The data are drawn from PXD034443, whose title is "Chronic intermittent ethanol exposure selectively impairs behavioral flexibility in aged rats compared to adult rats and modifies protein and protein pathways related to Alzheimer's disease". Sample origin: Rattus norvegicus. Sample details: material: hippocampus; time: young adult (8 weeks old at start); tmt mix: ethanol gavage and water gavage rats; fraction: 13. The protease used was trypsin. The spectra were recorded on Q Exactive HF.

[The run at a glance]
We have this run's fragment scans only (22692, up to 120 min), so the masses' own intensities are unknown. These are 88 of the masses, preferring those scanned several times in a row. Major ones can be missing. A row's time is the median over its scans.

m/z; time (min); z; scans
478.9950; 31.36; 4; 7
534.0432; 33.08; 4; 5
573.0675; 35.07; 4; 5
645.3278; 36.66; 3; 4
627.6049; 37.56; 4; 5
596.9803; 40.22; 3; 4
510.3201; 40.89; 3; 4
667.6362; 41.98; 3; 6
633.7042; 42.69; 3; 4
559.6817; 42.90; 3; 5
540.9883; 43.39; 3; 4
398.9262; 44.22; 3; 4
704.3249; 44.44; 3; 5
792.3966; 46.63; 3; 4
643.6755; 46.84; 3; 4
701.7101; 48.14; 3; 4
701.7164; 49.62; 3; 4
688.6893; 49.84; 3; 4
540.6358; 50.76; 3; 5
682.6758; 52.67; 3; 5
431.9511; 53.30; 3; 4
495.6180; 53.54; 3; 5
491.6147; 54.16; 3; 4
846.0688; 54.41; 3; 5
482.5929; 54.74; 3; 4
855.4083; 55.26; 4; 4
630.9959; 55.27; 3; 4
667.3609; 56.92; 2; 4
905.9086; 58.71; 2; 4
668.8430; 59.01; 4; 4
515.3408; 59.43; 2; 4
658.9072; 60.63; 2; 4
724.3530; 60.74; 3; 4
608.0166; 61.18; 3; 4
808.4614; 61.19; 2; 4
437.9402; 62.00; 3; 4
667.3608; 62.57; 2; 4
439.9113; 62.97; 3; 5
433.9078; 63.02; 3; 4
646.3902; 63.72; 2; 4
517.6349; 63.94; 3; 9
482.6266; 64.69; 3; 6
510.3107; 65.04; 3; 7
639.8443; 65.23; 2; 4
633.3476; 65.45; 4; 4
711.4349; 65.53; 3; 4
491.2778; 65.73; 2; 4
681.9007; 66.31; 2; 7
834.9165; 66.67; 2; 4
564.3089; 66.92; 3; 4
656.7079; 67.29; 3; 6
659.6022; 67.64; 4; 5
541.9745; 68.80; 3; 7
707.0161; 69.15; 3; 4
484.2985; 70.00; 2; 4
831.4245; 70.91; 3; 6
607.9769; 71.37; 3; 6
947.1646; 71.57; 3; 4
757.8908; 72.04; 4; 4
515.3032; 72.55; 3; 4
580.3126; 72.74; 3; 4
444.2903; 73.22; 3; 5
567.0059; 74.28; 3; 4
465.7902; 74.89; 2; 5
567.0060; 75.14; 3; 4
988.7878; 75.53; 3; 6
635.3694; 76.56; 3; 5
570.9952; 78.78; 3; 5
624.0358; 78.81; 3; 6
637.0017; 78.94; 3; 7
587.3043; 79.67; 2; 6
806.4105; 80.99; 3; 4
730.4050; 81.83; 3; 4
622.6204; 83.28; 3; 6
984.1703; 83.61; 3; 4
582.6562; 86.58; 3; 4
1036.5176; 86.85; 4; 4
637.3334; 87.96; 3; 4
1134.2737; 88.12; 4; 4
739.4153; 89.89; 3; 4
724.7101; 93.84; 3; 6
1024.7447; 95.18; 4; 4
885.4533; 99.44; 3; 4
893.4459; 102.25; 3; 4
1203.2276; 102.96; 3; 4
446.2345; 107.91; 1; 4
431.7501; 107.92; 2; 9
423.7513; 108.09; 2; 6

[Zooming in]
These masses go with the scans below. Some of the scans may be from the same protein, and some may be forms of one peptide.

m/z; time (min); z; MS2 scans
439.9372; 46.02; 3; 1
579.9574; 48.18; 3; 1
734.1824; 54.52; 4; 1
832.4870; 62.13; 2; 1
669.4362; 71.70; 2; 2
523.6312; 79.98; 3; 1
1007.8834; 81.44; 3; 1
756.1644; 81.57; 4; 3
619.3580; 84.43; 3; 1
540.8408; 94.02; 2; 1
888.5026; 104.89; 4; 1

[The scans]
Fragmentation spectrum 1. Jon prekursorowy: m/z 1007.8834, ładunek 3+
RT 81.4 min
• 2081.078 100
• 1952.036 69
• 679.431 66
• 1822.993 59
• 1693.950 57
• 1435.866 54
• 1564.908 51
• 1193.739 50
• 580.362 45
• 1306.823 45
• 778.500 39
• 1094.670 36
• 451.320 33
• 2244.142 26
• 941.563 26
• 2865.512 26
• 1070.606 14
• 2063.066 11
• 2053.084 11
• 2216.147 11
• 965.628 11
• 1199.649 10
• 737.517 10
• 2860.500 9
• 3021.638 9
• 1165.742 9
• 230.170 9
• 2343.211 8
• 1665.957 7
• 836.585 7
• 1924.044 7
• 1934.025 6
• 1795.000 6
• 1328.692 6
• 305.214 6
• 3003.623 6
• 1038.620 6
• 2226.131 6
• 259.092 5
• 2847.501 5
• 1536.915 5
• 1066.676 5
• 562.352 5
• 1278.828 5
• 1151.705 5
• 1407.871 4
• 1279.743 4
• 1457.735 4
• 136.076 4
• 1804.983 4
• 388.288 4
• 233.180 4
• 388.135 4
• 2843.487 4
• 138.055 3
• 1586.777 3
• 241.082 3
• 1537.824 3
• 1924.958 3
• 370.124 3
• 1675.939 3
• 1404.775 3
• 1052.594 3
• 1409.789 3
Proposed peptide: (tmtpro)-K(tmtpro)VEEVLEEEEEEYVVEK(tmtpro)
Confidence: 99%
Protein: Chromobox 1 (Cbx1, A0A8I5ZM96)
Annotation: y1 (451.320); y2 (580.362); y3 (679.431); y4 (778.500); y5 (941.563); y6 (1070.606); y7 (1199.649); y8 (1328.692); y9 (1457.735); y10 (1586.777); b1 (737.517); b2 (836.585); b3 (965.628); b4 (1094.670); b5 (1193.739); b6 (1306.823); b7 (1435.866); b8 (1564.908); b9 (1693.950); b10 (1822.993); b11 (1952.036); b12 (2081.078); b13 (2244.142); b14 (2343.211); y2-H2O (562.352); y6-H2O (1052.594); b9-H2O (1675.939); b10-H2O (1804.983); b11-H2O (1934.025); b12-H2O (2063.066); b13-H2O (2226.131); a4 (1066.676); a5 (1165.742); a6 (1278.828); a7 (1407.871); a8 (1536.915); a9 (1665.957); a10 (1795.000); a11 (1924.044); a12 (2053.084); a13 (2216.147); precursor (3021.638); internal EE-H2O (241.082); internal EE (259.092); internal EEE-H2O (370.124); internal EEE (388.135); imm Y (136.076); tag ion (305.214)

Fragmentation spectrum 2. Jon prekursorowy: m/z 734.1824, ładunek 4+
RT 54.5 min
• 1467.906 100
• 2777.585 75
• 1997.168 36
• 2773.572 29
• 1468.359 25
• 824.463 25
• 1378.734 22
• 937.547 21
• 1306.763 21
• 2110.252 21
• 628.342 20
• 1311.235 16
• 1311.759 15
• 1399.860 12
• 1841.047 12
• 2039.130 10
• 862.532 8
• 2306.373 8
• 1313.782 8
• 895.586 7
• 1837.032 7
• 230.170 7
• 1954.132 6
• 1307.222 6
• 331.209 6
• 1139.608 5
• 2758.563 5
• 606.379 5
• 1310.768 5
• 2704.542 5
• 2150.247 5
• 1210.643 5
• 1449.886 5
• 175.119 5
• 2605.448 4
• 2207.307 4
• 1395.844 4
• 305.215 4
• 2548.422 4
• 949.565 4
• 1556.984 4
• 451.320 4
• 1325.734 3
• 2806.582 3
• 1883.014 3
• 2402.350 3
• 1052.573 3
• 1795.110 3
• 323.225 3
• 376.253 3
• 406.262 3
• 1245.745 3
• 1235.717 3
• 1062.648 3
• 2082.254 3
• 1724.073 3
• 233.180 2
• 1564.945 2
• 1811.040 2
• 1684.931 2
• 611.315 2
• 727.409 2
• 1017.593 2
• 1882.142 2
Proposed peptide: (tmtpro)-ASK(tmtpro)PMK(tmtpro)PAASDLPVPAEGVR
Confidence: 99%
Protein: Non-muscle caldesmon (Cald1, Q62736)
Annotation: y1 (175.119); y3 (331.209); y6 (628.342); y7 (727.409); y8 (824.463); y9 (937.547); y10 (1052.573); y11 (1139.608); y12 (1210.643); y14 (1378.734); y15 (1811.040); y17 (2039.130); b1 (376.253); b3 (895.586); b8 (1724.073); b8(2+) (862.532); b9 (1795.110); b10 (1882.142); b11 (1997.168); b12 (2110.252); b13 (2207.307); b14 (2306.373); y6-NH3 (611.315); a12 (2082.254); tag ion (305.215)

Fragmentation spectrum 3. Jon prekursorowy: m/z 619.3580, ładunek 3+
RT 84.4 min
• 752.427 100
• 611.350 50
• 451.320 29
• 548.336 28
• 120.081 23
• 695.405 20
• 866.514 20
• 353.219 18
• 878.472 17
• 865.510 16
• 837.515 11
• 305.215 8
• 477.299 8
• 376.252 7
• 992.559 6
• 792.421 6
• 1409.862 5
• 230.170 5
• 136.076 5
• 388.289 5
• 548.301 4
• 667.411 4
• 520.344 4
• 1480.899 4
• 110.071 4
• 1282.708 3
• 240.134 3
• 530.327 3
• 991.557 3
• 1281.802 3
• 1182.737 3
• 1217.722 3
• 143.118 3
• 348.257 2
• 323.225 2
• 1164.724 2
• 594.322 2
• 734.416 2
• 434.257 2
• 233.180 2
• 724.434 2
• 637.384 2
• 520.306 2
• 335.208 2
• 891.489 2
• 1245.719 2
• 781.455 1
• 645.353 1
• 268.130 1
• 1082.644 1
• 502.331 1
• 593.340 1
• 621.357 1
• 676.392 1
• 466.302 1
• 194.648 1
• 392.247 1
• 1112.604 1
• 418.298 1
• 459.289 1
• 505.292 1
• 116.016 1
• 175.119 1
Proposed peptide: (tmtpro)-ATAFGILN(-nh3)GLC(cam)K(tmtpro)
Confidence: 75%
Protein: Synaptic vesicle glycoprotein 2B (Sv2b, Q63564), if the peptide is right
Annotation: y1 (451.320); y2 (611.350); y3 (724.434); y4 (781.455); y5 (878.472); y6 (991.557); b1 (376.252); b2 (477.299); b3 (548.336); b4 (695.405); b5 (752.427); b6 (865.510); b10 (1245.719); y2-H2O (593.340); y2-NH3 (594.322); b2-H2O (459.289); b3-H2O (530.327); b5-H2O (734.416); a1 (348.257); a3 (520.344); a4 (667.411); a6 (837.515); a10 (1217.722); internal LN(-nh3)G (268.130); imm F (120.081); tag ion (305.215)

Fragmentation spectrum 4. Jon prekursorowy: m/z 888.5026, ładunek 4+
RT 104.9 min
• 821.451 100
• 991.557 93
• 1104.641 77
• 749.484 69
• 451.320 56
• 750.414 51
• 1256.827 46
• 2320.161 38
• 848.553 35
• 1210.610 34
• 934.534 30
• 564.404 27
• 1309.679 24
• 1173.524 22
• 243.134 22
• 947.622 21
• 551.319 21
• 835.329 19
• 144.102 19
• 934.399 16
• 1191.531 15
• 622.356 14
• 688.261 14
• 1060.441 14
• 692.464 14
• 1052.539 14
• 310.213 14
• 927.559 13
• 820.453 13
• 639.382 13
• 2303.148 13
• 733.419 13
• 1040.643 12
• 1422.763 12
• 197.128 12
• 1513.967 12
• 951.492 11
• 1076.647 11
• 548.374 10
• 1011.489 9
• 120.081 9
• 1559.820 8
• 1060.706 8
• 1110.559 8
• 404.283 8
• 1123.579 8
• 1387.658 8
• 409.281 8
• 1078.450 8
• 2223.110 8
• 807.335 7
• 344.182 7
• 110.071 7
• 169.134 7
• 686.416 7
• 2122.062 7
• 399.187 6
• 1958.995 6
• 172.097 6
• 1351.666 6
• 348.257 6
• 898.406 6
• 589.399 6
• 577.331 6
Proposed peptide: (tmtpro)-VM(ox)AQALGIPATEC(cam)EFVGSLPVIVVGQLK(tmtpro)
Confidence: 99%
Protein: 1-acylglycerol-3-phosphate O-acyltransferase 7 (Lysophosphatidic acid acyltransferase, eta) (Predicted) (Lpcat4, A6HP43)
Annotation: y1 (451.320); y2 (564.404); y3 (692.464); y4 (749.484); y5 (848.553); y6 (947.622); y7 (1060.706); y9 (1256.827); y12 (1513.967); b1 (404.283); b2 (551.319); b3 (622.356); b4 (750.414); b5 (821.451); b6 (934.534); b7 (991.557); b8 (1104.641); b4-CH4SO (686.416); b7-CH4SO (927.559); b8-CH4SO (1040.643); a8 (1076.647); internal PV-CO (169.134); internal PV (197.128); internal LPV (310.213); internal PATE (399.187); internal PVIV (409.281); internal PATEC(cam)E (688.261); imm F (120.081)

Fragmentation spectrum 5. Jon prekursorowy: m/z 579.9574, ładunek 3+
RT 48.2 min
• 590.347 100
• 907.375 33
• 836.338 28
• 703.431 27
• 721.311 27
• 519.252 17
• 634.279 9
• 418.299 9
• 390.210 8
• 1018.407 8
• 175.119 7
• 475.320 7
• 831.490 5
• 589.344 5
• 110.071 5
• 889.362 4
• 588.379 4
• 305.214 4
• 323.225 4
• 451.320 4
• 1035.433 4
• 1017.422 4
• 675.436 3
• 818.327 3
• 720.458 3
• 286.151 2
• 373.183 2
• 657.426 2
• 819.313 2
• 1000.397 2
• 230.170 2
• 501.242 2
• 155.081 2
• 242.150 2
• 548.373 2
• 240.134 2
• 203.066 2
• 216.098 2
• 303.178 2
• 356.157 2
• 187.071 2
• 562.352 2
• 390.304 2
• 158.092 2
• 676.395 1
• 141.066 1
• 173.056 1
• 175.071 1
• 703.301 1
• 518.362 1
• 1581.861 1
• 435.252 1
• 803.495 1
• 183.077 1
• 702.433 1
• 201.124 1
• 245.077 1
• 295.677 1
Proposed peptide: (tmtpro)-LGDLQADSDESQR
Confidence: 99%
Protein: Unconventional myosin-XVIIIa (Myo18a, D3ZFD0)
Annotation: y1 (175.119); y2 (303.178); y3 (390.210); y4 (519.252); y5 (634.279); y6 (721.311); y7 (836.338); y8 (907.375); y9 (1035.433); b1 (418.299); b2 (475.320); b3 (590.347); b4 (703.431); b5 (831.490); y1-NH3 (158.092); y2-NH3 (286.151); y3-NH3 (373.183); y4-H2O (501.242); y6-H2O (703.301); y7-H2O (818.327); y7-NH3 (819.313); y8-H2O (889.362); y9-H2O (1017.422); y9-NH3 (1018.407); a1 (390.304); a3 (562.352); a4 (675.436); a5 (803.495); internal GD (173.056); internal DS-CO (175.071); internal AD (187.071); internal DS (203.066); internal SQ (216.098); internal LQ (242.150); internal DE (245.077); tag ion (305.214)

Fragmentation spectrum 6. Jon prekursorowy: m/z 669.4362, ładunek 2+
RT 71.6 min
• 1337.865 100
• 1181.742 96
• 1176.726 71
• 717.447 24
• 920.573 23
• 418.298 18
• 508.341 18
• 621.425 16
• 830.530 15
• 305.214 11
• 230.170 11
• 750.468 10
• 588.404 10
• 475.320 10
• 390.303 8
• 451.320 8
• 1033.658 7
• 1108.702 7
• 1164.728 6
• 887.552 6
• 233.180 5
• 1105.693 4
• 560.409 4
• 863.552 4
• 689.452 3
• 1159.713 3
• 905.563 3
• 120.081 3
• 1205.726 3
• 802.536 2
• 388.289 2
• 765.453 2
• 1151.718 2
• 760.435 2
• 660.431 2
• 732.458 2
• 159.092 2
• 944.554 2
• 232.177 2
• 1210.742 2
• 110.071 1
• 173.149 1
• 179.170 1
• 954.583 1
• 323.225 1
Proposed peptide: (tmtpro)-LGLELGK(tmtpro)
Confidence: 60%
Competing matches: (tmtpro)-LGIEIGK(tmtpro) - 40%
Leucine and isoleucine cannot be told apart here.
Protein: Ribose-phosphate pyrophosphokinase 1 (Prps1, P60892) (or a close relative)
Annotation (top candidate): y1 (451.320); y2 (508.341); y3 (621.425); y4 (750.468); y5 (863.552); y6 (920.573); b1 (418.298); b2 (475.320); b3 (588.404); b4 (717.447); b5 (830.530); b6 (887.552); y4-H2O (732.458); a1 (390.303); a3 (560.409); a4 (689.452); a5 (802.536); precursor-H2O(2+) (660.431); precursor (1337.865); tag ion (305.214)

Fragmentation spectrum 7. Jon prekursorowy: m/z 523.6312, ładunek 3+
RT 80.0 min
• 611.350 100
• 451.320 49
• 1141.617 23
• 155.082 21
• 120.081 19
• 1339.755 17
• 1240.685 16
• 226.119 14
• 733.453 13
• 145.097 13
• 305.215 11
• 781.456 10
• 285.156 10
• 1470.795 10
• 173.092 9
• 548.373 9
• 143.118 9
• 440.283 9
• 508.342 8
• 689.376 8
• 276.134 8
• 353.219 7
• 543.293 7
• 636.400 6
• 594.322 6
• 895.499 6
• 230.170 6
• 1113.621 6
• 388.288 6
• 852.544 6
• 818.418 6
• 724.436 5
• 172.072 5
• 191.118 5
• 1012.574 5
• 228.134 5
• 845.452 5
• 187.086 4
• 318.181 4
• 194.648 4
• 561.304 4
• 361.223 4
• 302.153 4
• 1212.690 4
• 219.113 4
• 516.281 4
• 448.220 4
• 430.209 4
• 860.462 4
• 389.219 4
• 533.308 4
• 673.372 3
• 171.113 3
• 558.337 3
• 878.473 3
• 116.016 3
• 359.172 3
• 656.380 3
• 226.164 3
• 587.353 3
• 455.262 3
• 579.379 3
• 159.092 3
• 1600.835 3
Proposed peptide: ATAFGILNGLC(cam)K(tmtpro)
Confidence: 99%
Protein: Synaptic vesicle glycoprotein 2B (Sv2b, Q63564)
Annotation: y1 (451.320); y1(2+) (226.164); y2 (611.350); y3 (724.436); y4 (781.456); y5 (895.499); b2 (173.092); b5 (448.220); b6 (561.304); b9 (845.452); y2-NH3 (594.322); y5-NH3 (878.473); b2-H2O (155.082); b3-H2O (226.119); b5-H2O (430.209); b6-H2O (543.293); b7-H2O (656.380); a2 (145.097); a6 (533.308); internal GI-CO (143.118); internal GI (171.113); internal NG (172.072); internal AF-CO (191.118); internal AF (219.113); internal LN (228.134); internal AFG (276.134); internal LNG (285.156); internal FGI (318.181); internal AFGI (389.219); imm F (120.081); tag ion (305.215)

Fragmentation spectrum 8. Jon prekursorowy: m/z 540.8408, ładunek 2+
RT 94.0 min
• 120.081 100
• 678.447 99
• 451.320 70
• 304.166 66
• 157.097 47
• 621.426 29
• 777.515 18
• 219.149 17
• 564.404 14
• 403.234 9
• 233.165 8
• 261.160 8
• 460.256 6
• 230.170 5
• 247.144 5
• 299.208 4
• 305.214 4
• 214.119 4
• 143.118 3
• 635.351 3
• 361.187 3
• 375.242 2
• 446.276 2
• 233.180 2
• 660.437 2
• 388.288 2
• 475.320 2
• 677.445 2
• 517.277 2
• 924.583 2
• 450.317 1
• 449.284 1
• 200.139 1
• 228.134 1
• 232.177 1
Proposed peptide: GVFVLNK(tmtpro)
Confidence: 65%
Competing matches: GVFVNLK(tmtpro) - 25%
The peaks leave doubt about the order of one residue pair.
Protein: Complement C3 (C3, P01026), if the peptide is right
Annotation (top candidate): y1 (451.320); y3 (678.447); y4 (777.515); y5 (924.583); b2 (157.097); b3 (304.166); b4 (403.234); y3-H2O (660.437); internal LN-CO (200.139); internal VF-CO (219.149); internal LN (228.134); internal VF (247.144); imm F (120.081); tag ion (305.214)

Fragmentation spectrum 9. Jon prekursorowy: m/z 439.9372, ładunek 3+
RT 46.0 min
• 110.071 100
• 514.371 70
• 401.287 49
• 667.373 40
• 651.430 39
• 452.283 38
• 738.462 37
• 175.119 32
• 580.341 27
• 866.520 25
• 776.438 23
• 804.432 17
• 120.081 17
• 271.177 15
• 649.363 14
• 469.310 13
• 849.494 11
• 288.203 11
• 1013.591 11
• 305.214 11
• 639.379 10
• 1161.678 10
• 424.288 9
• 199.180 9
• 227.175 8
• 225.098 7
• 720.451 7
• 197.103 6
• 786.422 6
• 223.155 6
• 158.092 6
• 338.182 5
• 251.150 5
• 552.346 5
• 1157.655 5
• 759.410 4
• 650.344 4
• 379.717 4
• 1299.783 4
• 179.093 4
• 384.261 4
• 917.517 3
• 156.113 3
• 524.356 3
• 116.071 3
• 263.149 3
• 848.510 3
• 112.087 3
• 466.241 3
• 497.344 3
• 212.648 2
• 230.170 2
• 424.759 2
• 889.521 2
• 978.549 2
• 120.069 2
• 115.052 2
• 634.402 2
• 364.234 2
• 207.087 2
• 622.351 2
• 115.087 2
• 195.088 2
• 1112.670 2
Proposed peptide: (tmtpro)-FQSHIIIR
Confidence: 99%
Protein: Noelin (Olfm1, Q62609)
Annotation: y1 (175.119); y2 (288.203); y3 (401.287); y4 (514.371); y5 (651.430); y6 (738.462); y7 (866.520); b1 (452.283); b2 (580.341); b3 (667.373); b4 (804.432); b5 (917.517); y1-NH3 (158.092); y2-NH3 (271.177); y3-NH3 (384.261); y4-NH3 (497.344); y5-NH3 (634.402); y6-H2O (720.451); y7-H2O (848.510); y7-NH3 (849.494); y7-H2O(2+) (424.759); b3-H2O (649.363); b3-NH3 (650.344); b4-H2O (786.422); a1 (424.288); a2 (552.346); a3 (639.379); a4 (776.438); a5 (889.521); internal SH-CO (197.103); internal II-CO (199.180); internal SH-H2O (207.087); internal HI-CO (223.155); internal SH (225.098); internal II (227.175); internal HI (251.150); internal SHI (338.182); internal HII (364.234); internal QSHI (466.241); imm H (110.071); imm R-NH3 (112.087); imm F (120.081); tag ion (305.214)

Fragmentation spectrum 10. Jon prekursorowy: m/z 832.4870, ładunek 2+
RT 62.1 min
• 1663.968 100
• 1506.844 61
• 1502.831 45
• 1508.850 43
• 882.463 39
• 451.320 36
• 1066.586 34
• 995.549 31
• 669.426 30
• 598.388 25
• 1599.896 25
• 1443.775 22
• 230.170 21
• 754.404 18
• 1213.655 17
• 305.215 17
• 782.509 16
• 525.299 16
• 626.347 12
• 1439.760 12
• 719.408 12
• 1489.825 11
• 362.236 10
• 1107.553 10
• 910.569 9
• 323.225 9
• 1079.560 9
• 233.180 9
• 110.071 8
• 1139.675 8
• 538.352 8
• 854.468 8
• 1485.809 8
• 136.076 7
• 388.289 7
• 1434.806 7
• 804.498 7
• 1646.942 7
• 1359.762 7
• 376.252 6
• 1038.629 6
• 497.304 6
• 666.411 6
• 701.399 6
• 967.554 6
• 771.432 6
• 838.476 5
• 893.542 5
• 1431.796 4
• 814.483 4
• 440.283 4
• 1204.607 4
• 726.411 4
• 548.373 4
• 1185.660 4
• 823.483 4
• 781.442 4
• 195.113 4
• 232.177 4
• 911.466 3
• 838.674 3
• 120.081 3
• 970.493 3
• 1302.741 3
Proposed peptide: (tmtpro)-GYTQQLAFK(tmtpro)
Confidence: 99%
Protein: Complement C3 (C3, P01026)
Annotation: y1 (451.320); y2 (598.388); y3 (669.426); y4 (782.509); y5 (910.569); y6 (1038.629); y7 (1139.675); y8 (1302.741); b1 (362.236); b2 (525.299); b3 (626.347); b4 (754.404); b5 (882.463); b6 (995.549); b7 (1066.586); b8 (1213.655); y5-NH3 (893.542); a2 (497.304); a4 (726.411); a5 (854.468); a6 (967.554); a8 (1185.660); precursor-H2O(2+) (823.483); precursor (1663.968); imm F (120.081); imm Y (136.076); tag ion (305.215)

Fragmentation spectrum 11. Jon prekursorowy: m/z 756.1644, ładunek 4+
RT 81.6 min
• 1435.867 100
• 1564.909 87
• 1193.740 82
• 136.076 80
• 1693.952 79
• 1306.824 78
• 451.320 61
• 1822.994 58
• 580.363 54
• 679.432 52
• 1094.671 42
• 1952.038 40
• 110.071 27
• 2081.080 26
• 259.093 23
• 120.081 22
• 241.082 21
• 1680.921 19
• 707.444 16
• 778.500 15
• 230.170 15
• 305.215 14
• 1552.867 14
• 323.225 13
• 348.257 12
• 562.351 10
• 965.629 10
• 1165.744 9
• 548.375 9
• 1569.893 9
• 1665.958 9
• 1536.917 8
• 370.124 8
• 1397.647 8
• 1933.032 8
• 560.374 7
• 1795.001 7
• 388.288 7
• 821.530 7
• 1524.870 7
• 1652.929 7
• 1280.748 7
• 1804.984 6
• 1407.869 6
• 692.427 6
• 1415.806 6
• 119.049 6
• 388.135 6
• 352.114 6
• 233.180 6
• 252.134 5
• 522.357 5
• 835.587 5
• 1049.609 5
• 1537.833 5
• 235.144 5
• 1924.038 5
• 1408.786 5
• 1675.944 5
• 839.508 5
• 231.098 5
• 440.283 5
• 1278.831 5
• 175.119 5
Same neutral mass as scan 1, at another charge and at about the same time. Recurring here: scan 1's b9, b10, b11, b12, y1, y2, y3 and y4.
Proposed peptide: (tmtpro)-K(tmtpro)VEEVLEEEEEEYVVEK(tmtpro)
Confidence: 99%
Protein: Chromobox 1 (Cbx1, A0A8I5ZM96)
Annotation: y1 (451.320); y2 (580.363); y3 (679.432); y4 (778.500); b3 (965.629); b4 (1094.671); b5 (1193.740); b6 (1306.824); b7 (1435.867); b8 (1564.909); b9 (1693.952); b10 (1822.994); b11 (1952.038); b12 (2081.080); y2-H2O (562.351); b9-H2O (1675.944); b10-H2O (1804.984); a5 (1165.744); a6 (1278.831); a7 (1407.869); a8 (1536.917); a9 (1665.958); a10 (1795.001); a11 (1924.038); internal EE-CO (231.098); internal EE-H2O (241.082); internal EE (259.093); internal EEE-H2O (370.124); internal EEE (388.135); imm Y (136.076); tag ion (305.215)

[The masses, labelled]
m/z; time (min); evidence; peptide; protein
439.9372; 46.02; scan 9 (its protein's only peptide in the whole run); (tmtpro)-FQSHIIIR; Olfm1 (rests on one peptide)
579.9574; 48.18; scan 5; (tmtpro)-LGDLQADSDESQR; Myo18a
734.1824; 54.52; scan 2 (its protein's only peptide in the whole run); (tmtpro)-ASK(tmtpro)PMK(tmtpro)PAASDLPVPAEGVR; Cald1 (rests on one peptide)
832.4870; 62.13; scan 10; (tmtpro)-GYTQQLAFK(tmtpro); C3
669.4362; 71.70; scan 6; (tmtpro)-LGLELGK(tmtpro) (I or L uncertain); Prps1 (or a close relative)
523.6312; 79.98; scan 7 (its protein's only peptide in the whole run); ATAFGILNGLC(cam)K(tmtpro); Sv2b (rests on one peptide)
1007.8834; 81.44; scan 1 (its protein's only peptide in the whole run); (tmtpro)-K(tmtpro)VEEVLEEEEEEYVVEK(tmtpro); Cbx1 (rests on one peptide)
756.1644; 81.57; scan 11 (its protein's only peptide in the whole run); (tmtpro)-K(tmtpro)VEEVLEEEEEEYVVEK(tmtpro); Cbx1 (rests on one peptide)
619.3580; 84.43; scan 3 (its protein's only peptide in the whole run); (tmtpro)-ATAFGILN(-nh3)GLC(cam)K(tmtpro) (uncertain); Sv2b, if the peptide is right (rests on one peptide)
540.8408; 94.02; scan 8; GVFVLNK(tmtpro) (uncertain); C3, if the peptide is right
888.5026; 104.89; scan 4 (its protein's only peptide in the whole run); (tmtpro)-VM(ox)AQALGIPATEC(cam)EFVGSLPVIVVGQLK(tmtpro); Lpcat4 (rests on one peptide)